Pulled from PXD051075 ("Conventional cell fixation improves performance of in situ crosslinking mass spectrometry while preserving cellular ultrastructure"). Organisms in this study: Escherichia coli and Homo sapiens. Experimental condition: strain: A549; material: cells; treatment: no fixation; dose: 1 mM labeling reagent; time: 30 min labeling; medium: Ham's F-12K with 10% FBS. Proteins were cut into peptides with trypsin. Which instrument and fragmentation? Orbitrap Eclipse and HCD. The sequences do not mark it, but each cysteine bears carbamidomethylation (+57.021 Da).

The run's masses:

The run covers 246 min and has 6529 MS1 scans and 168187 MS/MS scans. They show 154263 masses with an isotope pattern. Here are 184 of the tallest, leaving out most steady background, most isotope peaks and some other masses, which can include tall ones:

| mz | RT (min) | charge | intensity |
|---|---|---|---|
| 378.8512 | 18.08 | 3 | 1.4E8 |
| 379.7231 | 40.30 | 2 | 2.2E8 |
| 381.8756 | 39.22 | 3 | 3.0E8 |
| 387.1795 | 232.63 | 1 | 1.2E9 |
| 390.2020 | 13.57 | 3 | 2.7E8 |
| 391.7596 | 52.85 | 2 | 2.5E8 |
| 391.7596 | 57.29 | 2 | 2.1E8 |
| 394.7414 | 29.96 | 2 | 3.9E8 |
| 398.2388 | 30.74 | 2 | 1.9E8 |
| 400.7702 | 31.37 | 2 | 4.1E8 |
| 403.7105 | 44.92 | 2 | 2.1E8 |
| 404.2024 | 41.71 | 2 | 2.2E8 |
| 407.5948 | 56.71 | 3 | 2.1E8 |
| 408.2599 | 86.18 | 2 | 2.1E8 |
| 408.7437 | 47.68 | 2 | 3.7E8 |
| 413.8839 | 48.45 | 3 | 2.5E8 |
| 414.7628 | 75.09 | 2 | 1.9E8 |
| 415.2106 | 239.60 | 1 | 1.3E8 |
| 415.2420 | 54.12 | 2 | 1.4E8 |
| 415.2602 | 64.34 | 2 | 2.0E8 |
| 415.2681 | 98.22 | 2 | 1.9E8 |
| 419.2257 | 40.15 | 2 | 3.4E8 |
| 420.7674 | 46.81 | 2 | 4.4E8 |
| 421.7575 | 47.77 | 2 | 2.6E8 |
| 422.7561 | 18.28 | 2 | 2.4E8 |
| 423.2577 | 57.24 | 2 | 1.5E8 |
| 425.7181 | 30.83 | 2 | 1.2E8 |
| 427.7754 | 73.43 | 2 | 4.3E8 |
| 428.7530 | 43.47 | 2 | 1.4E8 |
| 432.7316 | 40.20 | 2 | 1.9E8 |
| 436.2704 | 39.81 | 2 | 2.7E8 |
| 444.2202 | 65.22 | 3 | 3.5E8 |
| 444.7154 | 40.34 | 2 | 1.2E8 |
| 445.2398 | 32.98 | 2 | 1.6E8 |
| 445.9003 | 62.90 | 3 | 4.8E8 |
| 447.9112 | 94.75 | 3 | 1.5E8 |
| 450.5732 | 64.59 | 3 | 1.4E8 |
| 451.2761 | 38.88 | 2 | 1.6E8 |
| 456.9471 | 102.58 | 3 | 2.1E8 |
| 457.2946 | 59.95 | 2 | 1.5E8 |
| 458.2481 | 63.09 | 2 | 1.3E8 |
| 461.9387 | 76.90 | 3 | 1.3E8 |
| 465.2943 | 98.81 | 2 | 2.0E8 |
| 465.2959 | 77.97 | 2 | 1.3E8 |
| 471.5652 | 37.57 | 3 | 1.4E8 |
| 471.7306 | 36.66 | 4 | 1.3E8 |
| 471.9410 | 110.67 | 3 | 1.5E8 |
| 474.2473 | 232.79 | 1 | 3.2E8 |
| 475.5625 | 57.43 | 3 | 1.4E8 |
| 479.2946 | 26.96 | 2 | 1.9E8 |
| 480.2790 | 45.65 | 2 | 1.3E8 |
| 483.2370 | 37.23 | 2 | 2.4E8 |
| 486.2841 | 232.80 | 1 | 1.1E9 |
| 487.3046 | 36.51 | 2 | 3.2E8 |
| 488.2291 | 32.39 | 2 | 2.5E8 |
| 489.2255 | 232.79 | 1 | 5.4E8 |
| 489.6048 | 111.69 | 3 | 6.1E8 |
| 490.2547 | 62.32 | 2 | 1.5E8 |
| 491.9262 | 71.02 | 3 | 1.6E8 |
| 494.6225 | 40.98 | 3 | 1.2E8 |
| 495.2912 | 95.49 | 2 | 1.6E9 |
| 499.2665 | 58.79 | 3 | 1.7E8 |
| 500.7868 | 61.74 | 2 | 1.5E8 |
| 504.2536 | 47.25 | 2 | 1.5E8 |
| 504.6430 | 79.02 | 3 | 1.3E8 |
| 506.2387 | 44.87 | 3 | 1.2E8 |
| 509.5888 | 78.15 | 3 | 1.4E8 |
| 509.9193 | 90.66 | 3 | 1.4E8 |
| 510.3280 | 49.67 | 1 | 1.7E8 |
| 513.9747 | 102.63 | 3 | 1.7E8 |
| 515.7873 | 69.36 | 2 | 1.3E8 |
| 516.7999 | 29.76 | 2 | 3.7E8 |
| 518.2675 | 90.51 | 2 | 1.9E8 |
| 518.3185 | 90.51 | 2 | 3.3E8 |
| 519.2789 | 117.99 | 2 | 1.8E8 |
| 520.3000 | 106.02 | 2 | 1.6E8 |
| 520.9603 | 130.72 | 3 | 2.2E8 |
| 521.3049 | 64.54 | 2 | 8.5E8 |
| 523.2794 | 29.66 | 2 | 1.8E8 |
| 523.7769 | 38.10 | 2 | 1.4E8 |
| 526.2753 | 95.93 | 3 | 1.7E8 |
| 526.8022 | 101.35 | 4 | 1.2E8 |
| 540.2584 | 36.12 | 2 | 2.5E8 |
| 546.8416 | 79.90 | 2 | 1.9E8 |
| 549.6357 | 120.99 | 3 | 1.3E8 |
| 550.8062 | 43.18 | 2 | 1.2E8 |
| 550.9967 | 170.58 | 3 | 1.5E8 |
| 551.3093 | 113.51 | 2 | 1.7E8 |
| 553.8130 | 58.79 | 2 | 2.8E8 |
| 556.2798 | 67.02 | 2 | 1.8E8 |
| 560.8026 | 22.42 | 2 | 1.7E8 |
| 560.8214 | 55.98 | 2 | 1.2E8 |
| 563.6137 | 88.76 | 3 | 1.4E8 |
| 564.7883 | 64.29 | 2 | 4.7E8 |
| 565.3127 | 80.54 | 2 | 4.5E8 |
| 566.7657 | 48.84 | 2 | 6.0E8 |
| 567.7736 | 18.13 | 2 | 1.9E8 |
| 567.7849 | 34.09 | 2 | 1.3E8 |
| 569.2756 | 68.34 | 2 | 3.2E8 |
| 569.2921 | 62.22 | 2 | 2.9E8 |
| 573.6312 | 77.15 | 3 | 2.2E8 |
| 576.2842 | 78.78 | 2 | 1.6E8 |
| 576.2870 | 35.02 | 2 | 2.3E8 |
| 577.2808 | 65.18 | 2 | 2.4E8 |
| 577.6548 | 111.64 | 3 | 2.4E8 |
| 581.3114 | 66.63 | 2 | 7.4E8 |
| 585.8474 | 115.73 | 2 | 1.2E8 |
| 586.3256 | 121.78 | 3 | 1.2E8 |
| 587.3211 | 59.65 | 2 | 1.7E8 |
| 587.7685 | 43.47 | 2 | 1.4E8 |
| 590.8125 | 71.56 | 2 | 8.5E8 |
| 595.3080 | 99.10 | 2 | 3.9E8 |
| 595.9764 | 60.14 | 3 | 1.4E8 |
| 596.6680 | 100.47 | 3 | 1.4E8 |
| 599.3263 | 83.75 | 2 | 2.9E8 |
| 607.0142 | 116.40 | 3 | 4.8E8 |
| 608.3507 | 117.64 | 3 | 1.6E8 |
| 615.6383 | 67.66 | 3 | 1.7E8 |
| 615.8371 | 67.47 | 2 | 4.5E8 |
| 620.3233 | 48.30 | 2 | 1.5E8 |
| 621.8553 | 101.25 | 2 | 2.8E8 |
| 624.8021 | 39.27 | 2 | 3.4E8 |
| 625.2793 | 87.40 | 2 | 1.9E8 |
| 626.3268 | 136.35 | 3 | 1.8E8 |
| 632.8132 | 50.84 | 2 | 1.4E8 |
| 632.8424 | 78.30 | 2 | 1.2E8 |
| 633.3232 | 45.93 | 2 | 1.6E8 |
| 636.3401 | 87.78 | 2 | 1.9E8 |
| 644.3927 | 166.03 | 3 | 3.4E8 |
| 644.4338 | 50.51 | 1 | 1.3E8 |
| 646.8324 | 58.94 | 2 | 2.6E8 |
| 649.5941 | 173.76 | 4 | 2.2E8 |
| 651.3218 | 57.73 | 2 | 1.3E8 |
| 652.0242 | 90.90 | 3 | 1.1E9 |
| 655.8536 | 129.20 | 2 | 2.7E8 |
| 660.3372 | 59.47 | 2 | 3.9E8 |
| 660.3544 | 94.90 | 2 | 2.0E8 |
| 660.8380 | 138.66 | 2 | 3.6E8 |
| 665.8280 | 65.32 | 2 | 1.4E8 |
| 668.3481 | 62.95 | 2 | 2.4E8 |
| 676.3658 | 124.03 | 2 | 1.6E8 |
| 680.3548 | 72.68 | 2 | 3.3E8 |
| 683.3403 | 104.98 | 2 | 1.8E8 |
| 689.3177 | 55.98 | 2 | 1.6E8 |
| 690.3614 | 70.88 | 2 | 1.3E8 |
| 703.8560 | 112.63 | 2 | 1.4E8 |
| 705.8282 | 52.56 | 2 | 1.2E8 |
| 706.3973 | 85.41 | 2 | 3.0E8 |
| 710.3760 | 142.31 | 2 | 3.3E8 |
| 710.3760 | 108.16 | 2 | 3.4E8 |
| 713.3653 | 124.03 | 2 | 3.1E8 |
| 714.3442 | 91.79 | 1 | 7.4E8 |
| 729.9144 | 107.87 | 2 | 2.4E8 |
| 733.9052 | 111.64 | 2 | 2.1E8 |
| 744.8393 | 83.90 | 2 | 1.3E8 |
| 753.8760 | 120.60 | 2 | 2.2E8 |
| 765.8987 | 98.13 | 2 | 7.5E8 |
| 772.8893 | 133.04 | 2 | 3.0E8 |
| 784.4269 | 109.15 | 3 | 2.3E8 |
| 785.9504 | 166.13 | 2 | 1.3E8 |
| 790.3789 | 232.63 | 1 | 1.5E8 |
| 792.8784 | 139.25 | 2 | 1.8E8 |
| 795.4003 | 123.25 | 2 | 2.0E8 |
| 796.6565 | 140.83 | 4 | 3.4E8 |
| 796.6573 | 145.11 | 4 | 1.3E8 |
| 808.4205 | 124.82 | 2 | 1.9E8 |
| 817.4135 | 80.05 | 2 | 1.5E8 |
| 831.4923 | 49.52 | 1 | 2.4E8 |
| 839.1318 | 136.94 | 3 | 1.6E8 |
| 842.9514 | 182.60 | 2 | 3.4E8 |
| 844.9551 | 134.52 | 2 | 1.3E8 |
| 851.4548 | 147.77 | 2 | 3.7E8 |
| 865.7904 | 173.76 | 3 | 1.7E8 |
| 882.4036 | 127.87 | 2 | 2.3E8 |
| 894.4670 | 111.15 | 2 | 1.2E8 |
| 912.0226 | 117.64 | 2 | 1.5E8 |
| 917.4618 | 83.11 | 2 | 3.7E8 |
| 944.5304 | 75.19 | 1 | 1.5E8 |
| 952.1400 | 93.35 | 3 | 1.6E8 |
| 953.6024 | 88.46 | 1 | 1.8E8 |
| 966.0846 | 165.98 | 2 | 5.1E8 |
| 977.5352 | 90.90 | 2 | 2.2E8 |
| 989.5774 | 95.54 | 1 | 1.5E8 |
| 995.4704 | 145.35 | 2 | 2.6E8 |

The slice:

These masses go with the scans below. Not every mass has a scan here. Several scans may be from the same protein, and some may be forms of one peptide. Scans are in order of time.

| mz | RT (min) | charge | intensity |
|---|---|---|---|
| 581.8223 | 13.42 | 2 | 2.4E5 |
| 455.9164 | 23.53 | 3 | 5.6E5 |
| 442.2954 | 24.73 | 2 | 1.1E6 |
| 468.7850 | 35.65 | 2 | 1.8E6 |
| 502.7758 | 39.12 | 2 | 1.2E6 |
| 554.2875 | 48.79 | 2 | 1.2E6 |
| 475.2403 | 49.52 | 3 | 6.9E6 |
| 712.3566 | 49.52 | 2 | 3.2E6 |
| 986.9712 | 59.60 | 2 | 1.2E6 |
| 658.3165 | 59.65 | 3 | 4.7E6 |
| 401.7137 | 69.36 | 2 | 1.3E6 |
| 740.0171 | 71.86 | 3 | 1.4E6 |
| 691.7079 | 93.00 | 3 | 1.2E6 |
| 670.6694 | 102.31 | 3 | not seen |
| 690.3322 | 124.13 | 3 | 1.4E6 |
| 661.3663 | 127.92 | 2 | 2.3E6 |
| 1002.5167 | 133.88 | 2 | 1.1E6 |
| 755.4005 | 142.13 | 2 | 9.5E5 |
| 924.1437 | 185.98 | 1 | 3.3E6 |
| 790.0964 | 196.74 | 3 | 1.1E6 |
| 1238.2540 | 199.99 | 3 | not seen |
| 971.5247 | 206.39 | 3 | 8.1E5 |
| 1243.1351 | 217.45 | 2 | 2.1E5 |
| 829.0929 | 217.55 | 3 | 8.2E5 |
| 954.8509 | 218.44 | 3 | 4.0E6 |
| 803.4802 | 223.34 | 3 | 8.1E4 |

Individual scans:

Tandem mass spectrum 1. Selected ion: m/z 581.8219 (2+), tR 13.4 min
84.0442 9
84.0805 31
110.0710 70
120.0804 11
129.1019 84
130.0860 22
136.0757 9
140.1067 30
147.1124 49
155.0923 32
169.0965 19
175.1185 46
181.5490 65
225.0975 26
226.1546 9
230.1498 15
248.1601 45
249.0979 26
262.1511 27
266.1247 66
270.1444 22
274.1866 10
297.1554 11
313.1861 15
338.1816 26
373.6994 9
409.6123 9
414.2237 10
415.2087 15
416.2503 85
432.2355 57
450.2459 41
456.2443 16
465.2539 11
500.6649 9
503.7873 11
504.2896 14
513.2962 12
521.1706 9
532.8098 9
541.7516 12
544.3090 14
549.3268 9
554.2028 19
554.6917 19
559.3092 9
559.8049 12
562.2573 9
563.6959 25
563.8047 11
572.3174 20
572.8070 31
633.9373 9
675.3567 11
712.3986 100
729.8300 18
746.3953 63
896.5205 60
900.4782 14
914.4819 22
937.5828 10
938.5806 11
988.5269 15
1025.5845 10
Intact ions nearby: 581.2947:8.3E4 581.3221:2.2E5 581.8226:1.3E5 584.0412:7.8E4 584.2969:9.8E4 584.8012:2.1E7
Assignments: y1+ at 147.1124, y2+ at 248.1601, y4+ at 416.2503, y6+ at 544.3090, y8+ at 712.3986, y9+ at 896.5205, b2+ at 266.1247, b3+ at 450.2459, b6+ at 675.3567, b6++ at 338.1816, b7+ at 746.3953, b7++ at 373.6994, b9+ at 914.4819, y1-H2O+ at 129.1019, y1-NH3+ at 130.0860, y2-H2O+ at 230.1498, y10-H2O++ at 503.7873, b2-NH3+ at 249.0979, b3-H2O+ at 432.2355, prec-H2O++ at 572.3174, prec-NH3++ at 572.8070, int. PA at 169.0965, int. PAT at 270.1444, int. PAGA at 297.1554, int. QK[Propionyl] at 313.1861, imm(Q-NH3) at 84.0442, imm(K-NH3) at 84.0805, imm(H) at 110.0710, y10-H2O++ 13C at 504.2896
Potential peptides:
1. HQK[Propionyl]PAGAPATK at M+1 (strong, 90%)

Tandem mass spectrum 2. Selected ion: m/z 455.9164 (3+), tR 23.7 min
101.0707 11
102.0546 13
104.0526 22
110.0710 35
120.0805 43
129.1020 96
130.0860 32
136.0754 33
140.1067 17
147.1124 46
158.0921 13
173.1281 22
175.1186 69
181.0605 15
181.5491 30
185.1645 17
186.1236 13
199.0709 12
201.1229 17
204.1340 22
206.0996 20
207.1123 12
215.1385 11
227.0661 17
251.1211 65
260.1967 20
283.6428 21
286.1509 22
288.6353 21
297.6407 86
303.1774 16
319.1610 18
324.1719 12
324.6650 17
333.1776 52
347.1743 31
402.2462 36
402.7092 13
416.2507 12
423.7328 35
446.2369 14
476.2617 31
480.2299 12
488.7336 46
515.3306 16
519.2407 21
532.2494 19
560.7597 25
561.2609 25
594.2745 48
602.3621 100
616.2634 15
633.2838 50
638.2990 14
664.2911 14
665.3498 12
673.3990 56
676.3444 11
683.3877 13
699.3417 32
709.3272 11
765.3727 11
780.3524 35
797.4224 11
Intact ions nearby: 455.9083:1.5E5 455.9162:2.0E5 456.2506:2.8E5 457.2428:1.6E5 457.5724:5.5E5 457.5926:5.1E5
Assignments: y1+ at 175.1186, y2+ at 303.1774, y3+ at 402.2462, y4+ at 515.3306, y5+ at 602.3621, y6+ at 673.3990, b2+ at 286.1509, b4+ at 480.2299, b5+ at 594.2745, b5++ at 297.6407, b6++ at 347.1743, y1-NH3+ at 158.0921, b5-H2O++ at 288.6353, a1+ at 102.0546, imm(Q) at 101.0707, imm(H) at 110.0710
Potential peptides:
1. ERHGNVASLVQR (very strong, 99%)

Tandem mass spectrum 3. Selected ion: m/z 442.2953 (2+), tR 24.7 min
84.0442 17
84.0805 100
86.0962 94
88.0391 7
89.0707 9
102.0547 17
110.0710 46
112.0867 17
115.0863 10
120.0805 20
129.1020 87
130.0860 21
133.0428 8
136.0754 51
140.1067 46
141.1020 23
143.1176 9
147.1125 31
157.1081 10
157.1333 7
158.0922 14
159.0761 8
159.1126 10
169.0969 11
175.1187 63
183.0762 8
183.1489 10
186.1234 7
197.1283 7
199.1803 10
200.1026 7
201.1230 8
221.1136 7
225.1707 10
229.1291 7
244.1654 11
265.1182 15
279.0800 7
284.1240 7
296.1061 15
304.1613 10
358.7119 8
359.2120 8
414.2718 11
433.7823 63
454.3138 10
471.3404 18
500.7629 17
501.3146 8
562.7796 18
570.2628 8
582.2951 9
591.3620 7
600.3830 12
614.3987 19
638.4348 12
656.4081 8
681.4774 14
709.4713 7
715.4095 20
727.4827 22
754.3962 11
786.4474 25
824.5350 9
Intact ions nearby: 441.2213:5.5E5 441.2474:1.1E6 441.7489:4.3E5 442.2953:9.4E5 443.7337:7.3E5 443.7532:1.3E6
Assignments: y1+ at 175.1187, y4+ at 501.3146, y5+ at 614.3987, y6+ at 727.4827, b4+ at 454.3138, b5+ at 638.4348, b6+ at 709.4713, y1-H2O+ at 157.1081, y1-NH3+ at 158.0922, y2-NH3+ at 229.1291, a6+ at 681.4774, prec-NH3++ at 433.7823, imm(L/I) at 86.0962, imm(R-NH3) at 112.0867
Potential peptides:
1. RLLAK[Propionyl]AR (strong, 90%)

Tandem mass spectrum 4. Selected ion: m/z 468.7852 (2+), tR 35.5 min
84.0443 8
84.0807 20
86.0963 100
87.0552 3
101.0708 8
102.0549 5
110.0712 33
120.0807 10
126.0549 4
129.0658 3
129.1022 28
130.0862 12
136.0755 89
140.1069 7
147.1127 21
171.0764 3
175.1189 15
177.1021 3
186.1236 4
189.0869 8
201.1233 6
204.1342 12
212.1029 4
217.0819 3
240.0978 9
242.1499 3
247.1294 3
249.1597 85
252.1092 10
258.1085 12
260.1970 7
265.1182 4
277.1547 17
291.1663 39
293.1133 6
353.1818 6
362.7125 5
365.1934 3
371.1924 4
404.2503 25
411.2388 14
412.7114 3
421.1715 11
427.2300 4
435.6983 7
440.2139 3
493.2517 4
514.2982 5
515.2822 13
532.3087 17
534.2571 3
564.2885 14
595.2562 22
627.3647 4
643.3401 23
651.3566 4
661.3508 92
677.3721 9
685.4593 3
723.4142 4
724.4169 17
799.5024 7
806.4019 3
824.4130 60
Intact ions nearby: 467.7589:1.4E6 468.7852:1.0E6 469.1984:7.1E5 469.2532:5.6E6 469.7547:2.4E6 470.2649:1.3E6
Assignments: y1+ at 147.1127, y2+ at 260.1970, y6+ at 685.4593, y7+ at 799.5024, b2+ at 252.1092, b3+ at 365.1934, b4+ at 493.2517, b4++ at 247.1294, b5+ at 564.2885, b6+ at 677.3721, y1-H2O+ at 129.1022, y1-NH3+ at 130.0862, int. NIQA at 427.2300, imm(Q-NH3) at 84.0443, imm(K-NH3) at 84.0807, imm(L/I) at 86.0963, imm(N) at 87.0552, imm(Q) at 101.0708, imm(H) at 110.0712
Potential peptides:
1. HNIQALLK (very strong, 99%)
Looks chimeric with: LYEQLSGK (2+, m/z 469.25): y2+ at 204.1342, b2+ at 277.1547, y3+ at 291.1663, y4+ at 404.2503, y5+ at 532.3087, b4+ at 534.2571, y6+ at 661.3508, y7+ at 824.4130

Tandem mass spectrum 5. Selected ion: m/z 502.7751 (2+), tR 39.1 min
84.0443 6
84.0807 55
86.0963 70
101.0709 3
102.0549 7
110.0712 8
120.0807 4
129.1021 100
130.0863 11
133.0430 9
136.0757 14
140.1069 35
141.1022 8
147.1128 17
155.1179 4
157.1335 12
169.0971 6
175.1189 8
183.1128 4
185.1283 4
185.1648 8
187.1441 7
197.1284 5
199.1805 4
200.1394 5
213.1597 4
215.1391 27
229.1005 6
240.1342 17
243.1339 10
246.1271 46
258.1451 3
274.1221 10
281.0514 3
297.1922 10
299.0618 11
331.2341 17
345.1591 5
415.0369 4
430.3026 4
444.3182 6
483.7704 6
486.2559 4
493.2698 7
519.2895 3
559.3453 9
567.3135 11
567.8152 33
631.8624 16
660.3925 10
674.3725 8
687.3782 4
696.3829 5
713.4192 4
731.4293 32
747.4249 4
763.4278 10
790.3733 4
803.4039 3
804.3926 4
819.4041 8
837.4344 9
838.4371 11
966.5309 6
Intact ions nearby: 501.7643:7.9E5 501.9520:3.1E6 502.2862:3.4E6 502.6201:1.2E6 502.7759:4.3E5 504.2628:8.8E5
Assignments: y1+ at 147.1128, y3+ at 430.3026, y4+ at 559.3453, y5+ at 660.3925, y6+ at 731.4293, b2+ at 274.1221, b3+ at 345.1591, y1-H2O+ at 129.1021, y1-NH3+ at 130.0863, y6-H2O+ at 713.4192, a1+ at 133.0430, a2+ at 246.1271, int. ATEK[Propionyl] at 486.2559, imm(E-H2O) at 84.0443, imm(K-NH3) at 84.0807, imm(L/I) at 86.0963, imm(E) at 102.0549
Potential peptides:
1. CLATEK[Propionyl]VK (strong, 90%)

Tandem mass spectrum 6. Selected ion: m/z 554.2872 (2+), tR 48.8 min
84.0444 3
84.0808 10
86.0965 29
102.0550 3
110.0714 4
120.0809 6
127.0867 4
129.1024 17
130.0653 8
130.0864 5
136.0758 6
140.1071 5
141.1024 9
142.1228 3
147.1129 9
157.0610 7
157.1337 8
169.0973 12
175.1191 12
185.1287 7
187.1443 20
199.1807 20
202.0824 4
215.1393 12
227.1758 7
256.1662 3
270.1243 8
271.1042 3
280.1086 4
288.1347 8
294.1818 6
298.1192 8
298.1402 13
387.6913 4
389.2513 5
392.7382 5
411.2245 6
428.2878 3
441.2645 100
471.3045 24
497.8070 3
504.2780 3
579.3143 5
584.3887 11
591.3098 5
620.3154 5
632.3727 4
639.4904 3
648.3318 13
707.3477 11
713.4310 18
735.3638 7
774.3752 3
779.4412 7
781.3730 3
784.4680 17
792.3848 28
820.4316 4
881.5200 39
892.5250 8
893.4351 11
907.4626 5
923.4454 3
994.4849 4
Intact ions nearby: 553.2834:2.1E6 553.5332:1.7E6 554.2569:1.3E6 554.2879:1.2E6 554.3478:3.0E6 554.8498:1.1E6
Assignments: y1+ at 147.1129, y2+ at 294.1818, y5+ at 579.3143, y8+ at 893.4351, y9+ at 994.4849, b2+ at 215.1393, y1-H2O+ at 129.1024, y1-NH3+ at 130.0864, y4-H2O+ at 504.2780, a2+ at 187.1443, imm(E-H2O) at 84.0444, imm(K-NH3) at 84.0808, imm(L/I) at 86.0965, imm(E) at 102.0550, imm(F) at 120.0809
Potential peptides:
1. LTNAEGVEFK (moderate, 80%)
2. something unlisted (very weak, 20%)
Looks chimeric with: EWGSGSDTLR (2+, m/z 554.26): y1+ at 175.1191, y3+ at 389.2513, y5+ at 591.3098, y6+ at 648.3318, y7+ at 735.3638, y8+ at 792.3848

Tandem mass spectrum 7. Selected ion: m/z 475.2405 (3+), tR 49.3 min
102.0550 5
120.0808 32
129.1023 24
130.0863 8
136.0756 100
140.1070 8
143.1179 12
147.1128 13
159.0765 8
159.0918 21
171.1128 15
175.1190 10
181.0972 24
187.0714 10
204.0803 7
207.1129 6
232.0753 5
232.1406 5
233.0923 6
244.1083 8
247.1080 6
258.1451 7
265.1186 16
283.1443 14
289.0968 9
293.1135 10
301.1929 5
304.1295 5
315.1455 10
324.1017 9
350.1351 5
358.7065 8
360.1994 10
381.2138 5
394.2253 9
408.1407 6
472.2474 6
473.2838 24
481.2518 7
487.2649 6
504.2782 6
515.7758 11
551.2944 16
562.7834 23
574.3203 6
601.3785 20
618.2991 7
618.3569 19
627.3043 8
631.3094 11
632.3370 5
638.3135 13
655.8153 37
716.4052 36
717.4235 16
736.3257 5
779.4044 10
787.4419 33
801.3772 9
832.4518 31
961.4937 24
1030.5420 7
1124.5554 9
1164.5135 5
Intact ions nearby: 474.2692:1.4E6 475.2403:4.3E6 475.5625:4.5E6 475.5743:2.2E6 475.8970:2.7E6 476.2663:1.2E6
Assignments: y1+ at 147.1128, y5+ at 618.3569, y6+ at 717.4235, y7+ at 832.4518, y8+ at 961.4937, y8++ at 481.2518, y9+ at 1124.5554, y9++ at 562.7834, y10++ at 627.3043, y11++ at 655.8153, b2+ at 171.1128, y1-H2O+ at 129.1023, y1-NH3+ at 130.0863, y2-H2O+ at 258.1451, y8-H2O++ at 472.2474, y10-H2O++ at 618.2991, a2+ at 143.1179, int. GEY at 350.1351, int. YED at 408.1407, imm(E) at 102.0550, imm(Y) at 136.0756
Potential peptides:
1. LGEYEDVSRVEK (very strong, 99%)
Looks chimeric with: YCAGWADKIQGR (3+, m/z 475.56): y1+ at 175.1190, y2+ at 232.1406, b2+ at 324.1017, y3+ at 360.1994, y4+ at 473.2838, y5+ at 601.3785, y6+ at 716.4052, y7+ at 787.4419, y9+ at 1030.5420

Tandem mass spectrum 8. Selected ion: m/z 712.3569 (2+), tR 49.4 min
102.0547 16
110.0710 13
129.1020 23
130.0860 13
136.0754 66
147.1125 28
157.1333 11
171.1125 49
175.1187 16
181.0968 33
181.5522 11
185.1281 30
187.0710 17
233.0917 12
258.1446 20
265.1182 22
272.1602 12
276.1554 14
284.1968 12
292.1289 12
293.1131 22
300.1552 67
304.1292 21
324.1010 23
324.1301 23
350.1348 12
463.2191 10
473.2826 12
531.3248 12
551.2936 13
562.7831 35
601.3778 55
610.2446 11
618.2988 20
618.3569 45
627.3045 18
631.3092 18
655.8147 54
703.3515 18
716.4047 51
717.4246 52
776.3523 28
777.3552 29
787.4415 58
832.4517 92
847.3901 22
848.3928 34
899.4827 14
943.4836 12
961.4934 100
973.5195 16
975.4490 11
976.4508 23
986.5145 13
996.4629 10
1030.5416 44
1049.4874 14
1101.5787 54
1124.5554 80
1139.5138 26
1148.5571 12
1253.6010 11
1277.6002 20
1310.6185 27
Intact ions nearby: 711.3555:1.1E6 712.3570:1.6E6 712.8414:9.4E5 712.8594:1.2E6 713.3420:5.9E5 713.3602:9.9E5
The same neutral mass as scan 7, at another charge and at about the same time. Recurring here: scan 7's y5+, y6+, y7+, y8+, y9+, y9++, y10++ and y11++.
Assignments: y1+ at 147.1125, y2+ at 276.1554, y4+ at 531.3248, y5+ at 618.3569, y6+ at 717.4246, y7+ at 832.4517, y8+ at 961.4934, y9+ at 1124.5554, y9++ at 562.7831, y10+ at 1253.6010, y10++ at 627.3045, y11+ at 1310.6185, y11++ at 655.8147, b2+ at 171.1125, b3+ at 300.1552, b4+ at 463.2191, b9+ at 1049.4874, b10+ at 1148.5571, b11+ at 1277.6002, y1-H2O+ at 129.1020, y1-NH3+ at 130.0860, y2-H2O+ at 258.1446, y8-H2O+ at 943.4836, y10-H2O++ at 618.2988, a3+ at 272.1602, prec-H2O++ at 703.3515, int. GE at 187.0710, int. EY-CO at 265.1182, int. EY at 293.1131, int. GEY at 350.1348, imm(E) at 102.0547, imm(Y) at 136.0754
Potential peptides:
1. LGEYEDVSRVEK (very strong, 99%)
Looks chimeric with: YCAGWADKIQGR (2+, m/z 712.84): y1+ at 175.1187, b2+ at 324.1010, y4+ at 473.2826, y5+ at 601.3778, y6+ at 716.4047, y7+ at 787.4415, y8+ at 973.5195, y9+ at 1030.5416, y10+ at 1101.5787

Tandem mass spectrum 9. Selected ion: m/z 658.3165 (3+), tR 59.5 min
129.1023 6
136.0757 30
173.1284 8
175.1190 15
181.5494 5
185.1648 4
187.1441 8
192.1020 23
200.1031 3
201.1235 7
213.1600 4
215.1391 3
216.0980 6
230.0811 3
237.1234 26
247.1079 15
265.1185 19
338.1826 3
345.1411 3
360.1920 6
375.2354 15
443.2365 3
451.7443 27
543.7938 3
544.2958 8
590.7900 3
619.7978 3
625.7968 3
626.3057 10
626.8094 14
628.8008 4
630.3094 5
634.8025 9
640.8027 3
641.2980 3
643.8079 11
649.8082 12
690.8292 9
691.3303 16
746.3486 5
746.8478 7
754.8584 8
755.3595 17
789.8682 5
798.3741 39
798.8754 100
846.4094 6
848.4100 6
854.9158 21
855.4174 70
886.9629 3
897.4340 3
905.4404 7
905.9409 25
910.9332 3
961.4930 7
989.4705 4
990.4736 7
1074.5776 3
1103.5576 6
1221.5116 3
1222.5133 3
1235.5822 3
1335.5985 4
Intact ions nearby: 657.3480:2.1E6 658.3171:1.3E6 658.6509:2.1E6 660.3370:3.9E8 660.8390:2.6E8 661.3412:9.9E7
Assignments: y1+ at 175.1190, y3+ at 375.2354, y7++ at 451.7443, y9++ at 590.7900, y10++ at 626.3057, y11++ at 690.8292, y12++ at 754.8584, y13++ at 798.3741, y14++ at 854.9158, y15++ at 905.4404, b2+ at 265.1185, y12-NH3++ at 746.3486, y13-NH3++ at 789.8682, y14-NH3++ at 846.4094, b2-H2O+ at 247.1079, b3-H2O+ at 360.1920, a2+ at 237.1234, int. SQE at 345.1411, imm(Y) at 136.0757, y10++ 13C at 626.8094, y12-NH3++ 13C at 746.8478
Potential peptides:
1. YTISQEAYDQRQDTVR (very strong, 99%)

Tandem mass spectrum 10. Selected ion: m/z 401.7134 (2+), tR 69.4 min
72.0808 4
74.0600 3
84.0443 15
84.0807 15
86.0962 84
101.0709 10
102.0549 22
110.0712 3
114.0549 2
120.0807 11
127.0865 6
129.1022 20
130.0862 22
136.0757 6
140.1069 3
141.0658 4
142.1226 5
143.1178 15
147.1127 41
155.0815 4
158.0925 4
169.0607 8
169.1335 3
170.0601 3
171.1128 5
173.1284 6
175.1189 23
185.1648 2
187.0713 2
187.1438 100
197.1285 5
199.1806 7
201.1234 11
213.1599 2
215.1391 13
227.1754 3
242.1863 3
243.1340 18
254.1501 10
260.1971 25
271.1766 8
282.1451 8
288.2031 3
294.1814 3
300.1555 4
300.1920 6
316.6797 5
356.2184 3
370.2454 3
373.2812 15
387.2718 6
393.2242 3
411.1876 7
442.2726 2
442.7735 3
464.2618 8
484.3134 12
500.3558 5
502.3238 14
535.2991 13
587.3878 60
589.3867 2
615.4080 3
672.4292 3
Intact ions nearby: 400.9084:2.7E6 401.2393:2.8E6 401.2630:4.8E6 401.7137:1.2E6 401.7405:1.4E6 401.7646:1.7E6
Assignments: y1+ at 175.1189, y3+ at 393.2242, y4+ at 464.2618, y5+ at 535.2991, y6++ at 316.6797, b1+ at 114.0549, y1-NH3+ at 158.0925, imm(F) at 120.0807
Potential peptides:
1. [Acetyl]-AGPAAAFR (strong, 90%)

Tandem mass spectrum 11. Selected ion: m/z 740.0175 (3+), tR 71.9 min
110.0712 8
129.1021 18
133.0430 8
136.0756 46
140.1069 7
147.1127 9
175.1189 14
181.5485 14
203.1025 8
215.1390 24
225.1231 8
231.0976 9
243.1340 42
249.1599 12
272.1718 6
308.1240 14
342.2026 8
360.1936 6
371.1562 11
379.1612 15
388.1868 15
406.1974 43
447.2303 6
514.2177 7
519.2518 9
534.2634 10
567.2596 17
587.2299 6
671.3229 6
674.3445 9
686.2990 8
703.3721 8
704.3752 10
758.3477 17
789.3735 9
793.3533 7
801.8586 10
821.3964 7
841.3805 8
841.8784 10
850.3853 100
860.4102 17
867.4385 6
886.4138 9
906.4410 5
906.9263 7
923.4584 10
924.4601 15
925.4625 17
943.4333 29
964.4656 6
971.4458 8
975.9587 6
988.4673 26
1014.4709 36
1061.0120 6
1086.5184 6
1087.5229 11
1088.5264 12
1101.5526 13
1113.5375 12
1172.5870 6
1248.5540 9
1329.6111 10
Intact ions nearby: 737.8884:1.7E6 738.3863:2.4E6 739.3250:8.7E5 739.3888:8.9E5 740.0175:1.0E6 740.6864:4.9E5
Assignments: y1+ at 175.1189, y4+ at 447.2303, y5+ at 534.2634, y6+ at 671.3229, y7+ at 758.3477, y9+ at 886.4138, y10+ at 943.4333, y11+ at 1014.4709, y12+ at 1113.5375, y14+ at 1329.6111, y17++ at 801.8586, y18++ at 850.3853, y19++ at 906.9263, y20++ at 988.4673, b2+ at 243.1340, b3+ at 406.1974, b6+ at 703.3721, y18-H2O++ at 841.3805, y18-NH3++ at 841.8784, b2-H2O+ at 225.1231, b3-H2O+ at 388.1868, a2+ at 215.1390, int. PSGE at 371.1562, int. PSGESE at 587.2299, imm(H) at 110.0712, imm(Y) at 136.0756
Potential peptides:
1. ELYIPSGESEVAGGASHSSGQR (very strong, 99%)

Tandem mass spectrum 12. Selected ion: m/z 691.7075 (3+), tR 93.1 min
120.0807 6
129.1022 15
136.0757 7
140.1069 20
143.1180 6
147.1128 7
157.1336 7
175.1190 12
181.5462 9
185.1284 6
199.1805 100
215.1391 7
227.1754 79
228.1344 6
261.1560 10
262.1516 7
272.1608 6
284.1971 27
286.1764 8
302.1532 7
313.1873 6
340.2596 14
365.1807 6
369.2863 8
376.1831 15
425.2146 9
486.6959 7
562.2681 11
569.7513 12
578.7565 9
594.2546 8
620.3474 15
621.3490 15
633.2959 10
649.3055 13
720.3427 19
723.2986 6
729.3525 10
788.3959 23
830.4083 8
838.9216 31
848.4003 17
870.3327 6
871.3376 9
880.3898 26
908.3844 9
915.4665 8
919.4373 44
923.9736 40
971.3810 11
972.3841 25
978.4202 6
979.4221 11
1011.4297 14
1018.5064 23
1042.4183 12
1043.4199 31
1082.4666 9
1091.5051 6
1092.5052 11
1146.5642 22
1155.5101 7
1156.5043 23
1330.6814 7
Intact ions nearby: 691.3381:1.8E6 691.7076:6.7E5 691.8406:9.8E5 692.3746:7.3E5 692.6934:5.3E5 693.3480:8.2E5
Assignments: y1+ at 175.1190, y3+ at 425.2146, y4+ at 562.2681, y5+ at 649.3055, y6+ at 720.3427, y7+ at 848.4003, y8+ at 919.4373, y9+ at 1018.5064, y10+ at 1146.5642, y11+ at 1330.6814, y14++ at 788.3959, y15++ at 838.9216, y17++ at 923.9736, b2+ at 227.1754, b3+ at 284.1971, y15-NH3++ at 830.4083, y17-NH3++ at 915.4665, a2+ at 199.1805, int. LT at 215.1391, int. QV at 228.1344, int. GLT at 272.1608, int. TK[Propionyl] at 286.1764, int. K[Propionyl]Q at 313.1873, imm(Y) at 136.0757
Potential peptides:
1. LLGLTGSTK[Propionyl]QVAQASHSYR (strong, 90%)

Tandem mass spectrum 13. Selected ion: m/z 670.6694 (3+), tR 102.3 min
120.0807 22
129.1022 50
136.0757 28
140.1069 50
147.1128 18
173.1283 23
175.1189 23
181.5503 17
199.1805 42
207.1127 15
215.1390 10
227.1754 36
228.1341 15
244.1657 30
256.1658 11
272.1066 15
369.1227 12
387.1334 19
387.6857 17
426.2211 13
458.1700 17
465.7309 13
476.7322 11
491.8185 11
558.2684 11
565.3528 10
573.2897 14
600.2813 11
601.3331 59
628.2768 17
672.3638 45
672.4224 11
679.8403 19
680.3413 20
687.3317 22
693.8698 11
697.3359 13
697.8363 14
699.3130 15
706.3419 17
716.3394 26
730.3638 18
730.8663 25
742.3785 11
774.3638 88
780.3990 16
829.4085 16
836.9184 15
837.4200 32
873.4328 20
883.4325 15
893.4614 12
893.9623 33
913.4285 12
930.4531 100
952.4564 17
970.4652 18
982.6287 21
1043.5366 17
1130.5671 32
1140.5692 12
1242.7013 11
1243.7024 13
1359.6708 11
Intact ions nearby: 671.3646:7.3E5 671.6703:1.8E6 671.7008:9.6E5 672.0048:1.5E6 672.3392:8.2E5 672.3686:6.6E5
Assignments: no assignments
Potential peptides: no reliable match

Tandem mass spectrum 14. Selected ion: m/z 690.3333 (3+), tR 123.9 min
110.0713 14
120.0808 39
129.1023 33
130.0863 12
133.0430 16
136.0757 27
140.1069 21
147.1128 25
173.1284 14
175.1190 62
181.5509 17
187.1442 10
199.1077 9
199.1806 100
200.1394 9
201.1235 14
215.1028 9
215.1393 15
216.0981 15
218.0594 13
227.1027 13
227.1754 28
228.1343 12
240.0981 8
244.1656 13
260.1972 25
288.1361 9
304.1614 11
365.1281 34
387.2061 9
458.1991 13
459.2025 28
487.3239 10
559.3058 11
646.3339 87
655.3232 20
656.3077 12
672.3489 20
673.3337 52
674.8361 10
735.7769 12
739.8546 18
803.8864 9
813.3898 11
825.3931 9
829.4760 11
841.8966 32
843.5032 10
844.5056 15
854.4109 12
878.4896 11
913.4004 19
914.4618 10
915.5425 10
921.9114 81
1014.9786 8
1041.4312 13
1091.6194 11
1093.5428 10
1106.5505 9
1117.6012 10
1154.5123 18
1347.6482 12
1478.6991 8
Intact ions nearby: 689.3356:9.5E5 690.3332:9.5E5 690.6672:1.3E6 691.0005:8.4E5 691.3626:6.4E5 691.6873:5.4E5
Assignments: y1+ at 147.1128, y2+ at 260.1972, y3++ at 187.1442, y4+ at 487.3239, y4++ at 244.1656, y7+ at 829.4760, y9+ at 1117.6012, y9++ at 559.3058, y11+ at 1347.6482, y12+ at 1478.6991, y12++ at 739.8546, y13++ at 813.3898, y14++ at 841.8966, y15++ at 921.9114, b2+ at 227.1754, b3+ at 387.2061, y1-H2O+ at 129.1023, y1-NH3+ at 130.0863, y15-NH3++ at 913.4004, a2+ at 199.1806, int. CGF at 365.1281, imm(F) at 120.0808, imm(C(cam)) at 133.0430
Potential peptides:
1. LICGFMDDCKNDINILK (very strong, 99%)

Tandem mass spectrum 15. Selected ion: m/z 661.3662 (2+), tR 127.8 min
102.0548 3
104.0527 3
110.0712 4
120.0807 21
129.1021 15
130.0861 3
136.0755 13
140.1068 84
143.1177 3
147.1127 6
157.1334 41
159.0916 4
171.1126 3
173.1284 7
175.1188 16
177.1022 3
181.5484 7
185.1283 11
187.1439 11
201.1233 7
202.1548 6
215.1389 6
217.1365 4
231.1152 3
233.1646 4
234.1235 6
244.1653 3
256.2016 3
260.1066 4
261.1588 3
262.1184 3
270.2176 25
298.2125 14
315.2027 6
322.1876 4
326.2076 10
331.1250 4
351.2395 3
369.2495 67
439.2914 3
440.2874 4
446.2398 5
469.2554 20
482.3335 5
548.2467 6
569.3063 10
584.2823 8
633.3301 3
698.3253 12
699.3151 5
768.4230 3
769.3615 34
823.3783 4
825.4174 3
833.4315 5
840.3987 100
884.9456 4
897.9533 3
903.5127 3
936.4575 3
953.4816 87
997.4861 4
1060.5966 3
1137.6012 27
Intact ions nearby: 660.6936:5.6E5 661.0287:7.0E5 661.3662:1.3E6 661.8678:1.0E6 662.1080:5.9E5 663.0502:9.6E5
Assignments: y1+ at 175.1188, y2+ at 322.1876, y3+ at 469.2554, y4+ at 584.2823, y5+ at 698.3253, y6+ at 769.3615, y7+ at 840.3987, y8+ at 953.4816, y9+ at 1137.6012, y9++ at 569.3063, b2+ at 185.1283, b3+ at 369.2495, b4+ at 482.3335, y7-NH3+ at 823.3783, y8-NH3+ at 936.4575, b3-H2O+ at 351.2395, a2+ at 157.1334, int. IK[Propionyl]-CO at 270.2176, int. IK[Propionyl] at 298.2125, int. K[Propionyl]LAA at 440.2874, imm(F) at 120.0807
Potential peptides:
1. AIK[Propionyl]LAANDFFR (strong, 90%)

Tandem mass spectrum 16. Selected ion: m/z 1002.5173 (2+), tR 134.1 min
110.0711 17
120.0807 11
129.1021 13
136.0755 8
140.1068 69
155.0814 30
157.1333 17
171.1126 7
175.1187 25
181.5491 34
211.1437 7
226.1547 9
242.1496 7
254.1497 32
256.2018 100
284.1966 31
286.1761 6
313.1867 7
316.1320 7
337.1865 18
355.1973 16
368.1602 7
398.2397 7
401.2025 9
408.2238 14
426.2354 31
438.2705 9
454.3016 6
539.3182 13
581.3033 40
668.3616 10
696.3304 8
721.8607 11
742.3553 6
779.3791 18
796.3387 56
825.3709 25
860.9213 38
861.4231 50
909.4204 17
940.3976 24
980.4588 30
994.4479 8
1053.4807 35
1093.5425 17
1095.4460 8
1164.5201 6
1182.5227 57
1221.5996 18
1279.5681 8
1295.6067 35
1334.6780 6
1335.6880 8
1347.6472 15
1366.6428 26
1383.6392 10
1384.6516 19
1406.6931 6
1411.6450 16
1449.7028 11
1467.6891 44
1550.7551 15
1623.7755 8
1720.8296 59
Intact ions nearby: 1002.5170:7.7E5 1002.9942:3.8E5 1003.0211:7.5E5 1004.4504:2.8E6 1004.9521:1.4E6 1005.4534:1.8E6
Assignments: y1+ at 175.1187, y5+ at 581.3033, y6+ at 696.3304, y7+ at 825.3709, y8+ at 940.3976, y9+ at 1053.4807, y10+ at 1182.5227, y11+ at 1295.6067, y12+ at 1366.6428, y13+ at 1467.6891, y15+ at 1623.7755, y16+ at 1720.8296, y16++ at 860.9213, b2+ at 284.1966, b4+ at 438.2705, y10-H2O+ at 1164.5201, b13-NH3+ at 1406.6931, a1+ at 157.1333, a2+ at 256.2018, int. PG at 155.0814, int. VPG at 254.1497, int. TAI at 286.1761, int. PGVT at 355.1973, int. PGVTA at 426.2354, int. PGVTAI at 539.3182, imm(F) at 120.0807, y16++ 13C at 861.4231
Potential peptides:
1. K[Propionyl]VPGVTAIELDEDTGTFR (moderate, 80%)
2. something unlisted (very weak, 20%)

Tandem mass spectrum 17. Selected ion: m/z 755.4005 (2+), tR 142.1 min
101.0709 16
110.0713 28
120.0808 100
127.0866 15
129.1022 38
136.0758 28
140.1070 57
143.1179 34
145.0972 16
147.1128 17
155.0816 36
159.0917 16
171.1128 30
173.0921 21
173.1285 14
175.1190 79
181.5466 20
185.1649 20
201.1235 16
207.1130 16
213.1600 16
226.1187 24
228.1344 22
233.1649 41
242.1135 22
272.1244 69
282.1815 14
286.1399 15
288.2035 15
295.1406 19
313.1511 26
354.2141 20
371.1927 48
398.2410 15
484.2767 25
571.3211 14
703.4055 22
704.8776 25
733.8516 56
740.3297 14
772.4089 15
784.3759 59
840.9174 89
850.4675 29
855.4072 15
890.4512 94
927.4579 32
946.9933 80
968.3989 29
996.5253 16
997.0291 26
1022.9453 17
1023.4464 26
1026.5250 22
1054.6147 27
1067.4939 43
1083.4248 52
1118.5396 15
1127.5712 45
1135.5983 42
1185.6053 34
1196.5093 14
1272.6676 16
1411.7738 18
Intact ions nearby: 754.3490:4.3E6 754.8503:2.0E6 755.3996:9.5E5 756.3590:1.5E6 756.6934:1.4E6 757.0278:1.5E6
Assignments: y1+ at 147.1128, y6+ at 703.4055, y7+ at 850.4675, y10+ at 1135.5983, b2+ at 171.1128, b3+ at 228.1344, y1-H2O+ at 129.1022, a2+ at 143.1179, imm(F) at 120.0808
Potential peptides:
1. GIGFGDIFK[Propionyl]EGSVK (weak, 40%)
2. something unlisted (weak, 60%)

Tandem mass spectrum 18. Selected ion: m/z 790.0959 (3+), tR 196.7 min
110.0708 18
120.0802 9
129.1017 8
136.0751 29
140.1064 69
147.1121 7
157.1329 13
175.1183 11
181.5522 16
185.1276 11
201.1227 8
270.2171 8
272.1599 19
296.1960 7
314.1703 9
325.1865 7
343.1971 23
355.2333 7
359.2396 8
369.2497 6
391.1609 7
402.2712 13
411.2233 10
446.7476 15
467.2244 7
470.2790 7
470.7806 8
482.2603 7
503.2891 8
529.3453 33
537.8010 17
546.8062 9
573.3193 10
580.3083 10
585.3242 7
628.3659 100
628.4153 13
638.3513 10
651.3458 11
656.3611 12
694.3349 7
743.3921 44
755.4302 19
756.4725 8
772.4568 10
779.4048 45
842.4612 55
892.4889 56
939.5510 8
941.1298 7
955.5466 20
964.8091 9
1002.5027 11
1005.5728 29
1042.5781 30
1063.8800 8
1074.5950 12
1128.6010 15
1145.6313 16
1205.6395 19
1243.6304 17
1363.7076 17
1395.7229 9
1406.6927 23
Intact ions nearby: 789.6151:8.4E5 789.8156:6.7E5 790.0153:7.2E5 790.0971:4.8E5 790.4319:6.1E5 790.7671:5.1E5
Assignments: y1+ at 147.1121, y3+ at 402.2712, y5+ at 628.3659, y6+ at 743.3921, y7+ at 842.4612, y8+ at 955.5466, y9+ at 1042.5781, y10+ at 1205.6395, y12+ at 1363.7076, b4+ at 467.2244, b5+ at 580.3083, b6+ at 651.3458, b7+ at 779.4048, b8+ at 892.4889, b8++ at 446.7476, b9+ at 1005.5728, b9++ at 503.2891, b10++ at 546.8062, y1-H2O+ at 129.1017, b10-H2O+ at 1074.5950, b10-H2O++ at 537.8010, b11-H2O+ at 1145.6313, b11-H2O++ at 573.3193, b13-H2O+ at 1395.7229, a2+ at 201.1227, int. LA-CO at 157.1329, int. LA at 185.1276, int. ISA at 272.1599, int. EK[Propionyl] at 314.1703, int. QLI at 355.2333, int. PEK[Propionyl] at 411.2233, int. PEK[Propionyl]A at 482.2603, imm(H) at 110.0708, imm(Y) at 136.0751
Potential peptides:
1. DIHTLAQLISAYSLVDPEK[Propionyl]AK (strong, 90%)

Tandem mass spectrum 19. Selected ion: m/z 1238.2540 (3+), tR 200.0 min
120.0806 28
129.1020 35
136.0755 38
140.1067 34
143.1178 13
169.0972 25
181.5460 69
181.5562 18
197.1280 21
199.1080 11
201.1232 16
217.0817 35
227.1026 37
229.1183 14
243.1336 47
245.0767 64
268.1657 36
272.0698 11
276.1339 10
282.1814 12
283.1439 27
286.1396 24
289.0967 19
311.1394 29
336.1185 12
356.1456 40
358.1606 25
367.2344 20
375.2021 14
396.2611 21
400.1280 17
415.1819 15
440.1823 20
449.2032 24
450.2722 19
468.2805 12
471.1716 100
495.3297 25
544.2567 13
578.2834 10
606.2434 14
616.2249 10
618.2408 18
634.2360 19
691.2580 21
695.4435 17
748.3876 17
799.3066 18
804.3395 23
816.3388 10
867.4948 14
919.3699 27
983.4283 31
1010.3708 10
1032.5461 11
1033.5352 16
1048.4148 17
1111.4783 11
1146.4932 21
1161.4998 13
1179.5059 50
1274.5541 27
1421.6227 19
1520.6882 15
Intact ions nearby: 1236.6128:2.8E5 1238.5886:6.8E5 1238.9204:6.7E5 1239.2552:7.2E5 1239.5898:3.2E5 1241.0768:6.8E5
Assignments: y10+ at 1179.5059, b2+ at 311.1394, b3+ at 440.1823, b6+ at 799.3066, b7+ at 983.4283, b8+ at 1146.4932, b10+ at 1274.5541, b11+ at 1421.6227, b12+ at 1520.6882, y2-H2O+ at 243.1336, y3-H2O+ at 358.1606, y10-H2O+ at 1161.4998, a2+ at 283.1439, int. PAV at 268.1657, int. GAF at 276.1339, int. GLD at 286.1396, int. DYG at 336.1185, int. PEE at 356.1456, int. PAVV at 367.2344, int. GAFV at 375.2021, int. VKPA at 396.2611, int. GLDE at 415.1819, int. DYGL at 449.2032, int. PAVVT at 468.2805, int. PEED at 471.1716, int. CQAK[Propionyl] at 544.2567, int. PEEDY at 634.2360, int. PEEDYG at 691.2580, imm(F) at 120.0806, imm(Y) at 136.0755
Potential peptides:
1. YFECQAK[Propionyl]YGAFVKPAVVTVGDFPEEDYGLDEI (weak, 40%)
2. something unlisted (weak, 60%)

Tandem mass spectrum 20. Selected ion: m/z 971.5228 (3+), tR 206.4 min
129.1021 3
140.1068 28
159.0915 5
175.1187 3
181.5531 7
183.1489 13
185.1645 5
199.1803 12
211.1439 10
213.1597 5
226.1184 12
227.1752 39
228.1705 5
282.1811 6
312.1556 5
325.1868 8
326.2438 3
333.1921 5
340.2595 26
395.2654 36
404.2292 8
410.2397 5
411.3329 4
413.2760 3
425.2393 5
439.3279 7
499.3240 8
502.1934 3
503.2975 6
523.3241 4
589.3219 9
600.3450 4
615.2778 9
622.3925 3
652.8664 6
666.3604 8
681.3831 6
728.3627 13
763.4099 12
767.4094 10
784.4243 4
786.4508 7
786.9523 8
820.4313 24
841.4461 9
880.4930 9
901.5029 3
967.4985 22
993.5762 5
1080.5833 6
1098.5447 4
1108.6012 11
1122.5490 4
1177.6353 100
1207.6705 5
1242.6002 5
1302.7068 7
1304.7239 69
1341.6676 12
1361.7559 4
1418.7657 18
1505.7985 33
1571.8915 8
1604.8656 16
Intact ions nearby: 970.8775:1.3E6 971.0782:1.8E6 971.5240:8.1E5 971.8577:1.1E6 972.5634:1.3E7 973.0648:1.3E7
Assignments: y1+ at 175.1187, y6+ at 666.3604, y7+ at 763.4099, y8+ at 820.4313, y9+ at 967.4985, y10+ at 1080.5833, y11+ at 1177.6353, y11++ at 589.3219, y12+ at 1361.7559, y12++ at 681.3831, y14+ at 1571.8915, y14++ at 786.4508, b5+ at 615.2778, b6+ at 728.3627, b7+ at 841.4461, b9+ at 1098.5447, b11+ at 1242.6002, b12+ at 1341.6676, int. PLK[Propionyl] at 395.2654, int. GEWE at 502.1934, imm(W) at 159.0915, y14++ 13C at 786.9523
Potential peptides:
1. IGEWELIQESGVPLK[Propionyl]PLFGPGYTGIR (strong, 90%)

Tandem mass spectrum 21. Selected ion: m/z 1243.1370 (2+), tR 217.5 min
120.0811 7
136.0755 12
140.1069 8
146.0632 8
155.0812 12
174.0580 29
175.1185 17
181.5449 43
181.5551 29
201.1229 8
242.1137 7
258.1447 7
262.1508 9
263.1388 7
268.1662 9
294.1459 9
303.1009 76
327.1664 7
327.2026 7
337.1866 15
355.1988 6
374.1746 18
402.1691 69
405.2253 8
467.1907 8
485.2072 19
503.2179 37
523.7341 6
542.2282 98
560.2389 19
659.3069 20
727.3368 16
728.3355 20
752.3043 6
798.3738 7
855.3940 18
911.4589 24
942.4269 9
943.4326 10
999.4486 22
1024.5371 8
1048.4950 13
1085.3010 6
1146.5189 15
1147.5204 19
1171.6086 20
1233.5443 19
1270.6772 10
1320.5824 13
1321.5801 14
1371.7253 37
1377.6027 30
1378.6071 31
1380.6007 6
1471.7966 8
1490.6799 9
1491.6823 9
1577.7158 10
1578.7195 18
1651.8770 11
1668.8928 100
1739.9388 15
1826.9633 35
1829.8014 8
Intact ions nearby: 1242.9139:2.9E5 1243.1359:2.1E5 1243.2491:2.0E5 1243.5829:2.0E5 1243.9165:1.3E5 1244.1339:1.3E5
Assignments: y1+ at 175.1185, y8+ at 911.4589, y9+ at 1024.5371, y10+ at 1171.6086, y11+ at 1270.6772, y12+ at 1371.7253, y15+ at 1668.8928, y16+ at 1739.9388, y17+ at 1826.9633, b1+ at 174.0580, b2+ at 303.1009, b3+ at 402.1691, b4+ at 503.2179, b5+ at 560.2389, b6+ at 659.3069, y3-H2O+ at 405.2253, y15-NH3+ at 1651.8770, b4-H2O+ at 485.2072, b5-H2O+ at 542.2282, a1+ at 146.0632, a3+ at 374.1746, int. VT at 201.1229, int. VTG at 258.1447, int. VSAP at 355.1988, imm(F) at 120.0811
Potential peptides:
1. [Acetyl]-MEVTGVSAPTVTVFISSSLNTFR (very strong, 99%)

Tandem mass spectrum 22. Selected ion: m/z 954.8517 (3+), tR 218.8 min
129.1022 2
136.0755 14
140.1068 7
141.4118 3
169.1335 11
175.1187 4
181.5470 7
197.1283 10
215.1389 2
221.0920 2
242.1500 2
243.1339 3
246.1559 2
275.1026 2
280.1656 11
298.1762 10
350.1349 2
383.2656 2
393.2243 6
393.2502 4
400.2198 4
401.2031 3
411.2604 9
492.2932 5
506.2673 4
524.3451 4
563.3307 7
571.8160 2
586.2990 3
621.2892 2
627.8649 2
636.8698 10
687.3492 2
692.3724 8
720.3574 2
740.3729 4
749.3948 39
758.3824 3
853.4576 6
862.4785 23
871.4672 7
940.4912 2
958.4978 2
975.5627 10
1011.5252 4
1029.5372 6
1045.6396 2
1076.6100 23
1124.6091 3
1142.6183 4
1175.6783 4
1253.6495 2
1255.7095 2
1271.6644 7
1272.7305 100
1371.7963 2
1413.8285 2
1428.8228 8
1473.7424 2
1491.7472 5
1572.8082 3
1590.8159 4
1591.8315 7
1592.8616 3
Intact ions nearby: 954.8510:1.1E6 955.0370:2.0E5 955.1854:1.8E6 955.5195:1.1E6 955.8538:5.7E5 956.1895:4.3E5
Assignments: y1+ at 175.1187, y13++ at 862.4785, b4+ at 401.2031, b10+ at 1011.5252, imm(Y) at 136.0755
Potential peptides:
1. SLAESALLEPQVRRYIIYNSRPMR (weak, 60%)
2. something unlisted (weak, 40%)

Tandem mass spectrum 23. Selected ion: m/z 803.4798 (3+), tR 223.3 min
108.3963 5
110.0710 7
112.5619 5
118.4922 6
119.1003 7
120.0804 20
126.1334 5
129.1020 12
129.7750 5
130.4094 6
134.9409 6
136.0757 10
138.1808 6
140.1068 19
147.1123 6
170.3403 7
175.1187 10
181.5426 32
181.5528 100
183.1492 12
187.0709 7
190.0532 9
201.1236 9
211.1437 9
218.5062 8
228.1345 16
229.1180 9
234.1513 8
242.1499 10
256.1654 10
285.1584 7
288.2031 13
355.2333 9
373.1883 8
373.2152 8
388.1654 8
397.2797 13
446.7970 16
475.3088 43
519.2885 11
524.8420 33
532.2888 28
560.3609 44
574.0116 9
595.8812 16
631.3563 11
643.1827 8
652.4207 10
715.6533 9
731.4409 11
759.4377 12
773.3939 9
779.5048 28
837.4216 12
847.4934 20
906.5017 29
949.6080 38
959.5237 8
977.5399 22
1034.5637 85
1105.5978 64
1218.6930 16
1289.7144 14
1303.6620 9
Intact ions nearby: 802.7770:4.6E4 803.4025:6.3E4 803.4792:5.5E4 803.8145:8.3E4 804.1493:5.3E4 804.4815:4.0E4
Assignments: y1+ at 175.1187, y2+ at 288.2031, y6+ at 759.4377, y7+ at 906.5017, y8+ at 977.5399, y9+ at 1034.5637, y10+ at 1105.5978, y11+ at 1218.6930, y12+ at 1289.7144, b3+ at 397.2797, b7+ at 779.5048, b8++ at 446.7970, b9+ at 949.6080, b9++ at 475.3088, b10++ at 524.8420, b11++ at 560.3609, b12++ at 595.8812, b13++ at 652.4207, y8-H2O+ at 959.5237, int. GVA at 228.1345, int. QI at 242.1499, int. AAI at 256.1654, int. QIL at 355.2333, imm(F) at 120.0804
Potential peptides:
1. LVK[Propionyl]PTAIIGVAAIAGAFTEQILR (weak, 45%)
2. something unlisted (weak, 55%)

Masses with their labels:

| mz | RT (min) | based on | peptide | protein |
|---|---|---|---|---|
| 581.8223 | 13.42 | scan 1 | HQK[Propionyl]PAGAPATK at M+1 | SRP72 |
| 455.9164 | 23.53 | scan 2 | ERHGNVASLVQR | CD2AP |
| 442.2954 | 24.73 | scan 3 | RLLAK[Propionyl]AR | PRPF6 |
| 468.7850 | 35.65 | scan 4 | HNIQALLK | PRKAR1A |
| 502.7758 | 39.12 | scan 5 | CLATEK[Propionyl]VK | USP5 |
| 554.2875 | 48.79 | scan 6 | LTNAEGVEFK (uncertain) | SRP72, if the peptide is right |
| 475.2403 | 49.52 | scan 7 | LGEYEDVSRVEK | TBCB |
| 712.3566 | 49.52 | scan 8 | LGEYEDVSRVEK | TBCB |
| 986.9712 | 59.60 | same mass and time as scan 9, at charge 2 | YTISQEAYDQRQDTVR | TBCB |
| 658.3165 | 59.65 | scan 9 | YTISQEAYDQRQDTVR | TBCB |
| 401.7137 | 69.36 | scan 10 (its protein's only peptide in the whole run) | [Acetyl]-AGPAAAFR | TMEM256 (rests on one peptide) |
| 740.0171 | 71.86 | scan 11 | ELYIPSGESEVAGGASHSSGQR | SYNM |
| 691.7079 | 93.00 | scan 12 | LLGLTGSTK[Propionyl]QVAQASHSYR | SCO2 |
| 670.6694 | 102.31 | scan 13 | not assigned | - |
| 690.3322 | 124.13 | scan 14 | LICGFMDDCKNDINILK | GLG1 |
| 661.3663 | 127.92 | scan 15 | AIK[Propionyl]LAANDFFR | SLC25A22 (or a close relative) |
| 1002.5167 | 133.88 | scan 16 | K[Propionyl]VPGVTAIELDEDTGTFR (uncertain) | FXR1, if the peptide is right |
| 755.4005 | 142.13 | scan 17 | GIGFGDIFK[Propionyl]EGSVK (only a guess) | CD2AP, if the peptide is right |
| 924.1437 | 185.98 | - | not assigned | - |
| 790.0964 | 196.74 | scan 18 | DIHTLAQLISAYSLVDPEK[Propionyl]AK | SRP72 |
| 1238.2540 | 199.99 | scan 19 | YFECQAK[Propionyl]YGAFVKPAVVTVGDFPEEDYGLDEI (only a guess) | TBCB, if the peptide is right |
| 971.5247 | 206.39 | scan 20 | IGEWELIQESGVPLK[Propionyl]PLFGPGYTGIR | USP5 |
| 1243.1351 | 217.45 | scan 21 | [Acetyl]-MEVTGVSAPTVTVFISSSLNTFR | TBCB |
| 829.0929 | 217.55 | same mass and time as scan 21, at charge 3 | [Acetyl]-MEVTGVSAPTVTVFISSSLNTFR | TBCB |
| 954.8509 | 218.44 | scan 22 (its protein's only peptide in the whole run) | SLAESALLEPQVRRYIIYNSRPMR (uncertain) | TMEM268, if the peptide is right (rests on one peptide) |
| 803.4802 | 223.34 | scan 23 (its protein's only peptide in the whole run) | LVK[Propionyl]PTAIIGVAAIAGAFTEQILR (only a guess) | ME3, if the peptide is right (rests on one peptide) |

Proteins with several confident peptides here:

- Scans 1 and 18: 2 peptides of Signal recognition particle subunit SRP72 (SRP72, O76094). These scans cover residues 480-500 and 646-656 of its 671 residues. Scan 6 may belong here too.
- Scans 5 and 20: 2 peptides of Ubiquitin carboxyl-terminal hydrolase 5 (USP5, P45974). These scans cover residues 304-329 and 471-478 of its 858 residues.
- Scans 7, 8, 9 and 21: 3 peptides of Tubulin-folding cofactor B (TBCB, Q99426). These scans cover residues 1-23 and 95-122 of its 244 residues. Scan 19 may belong here too.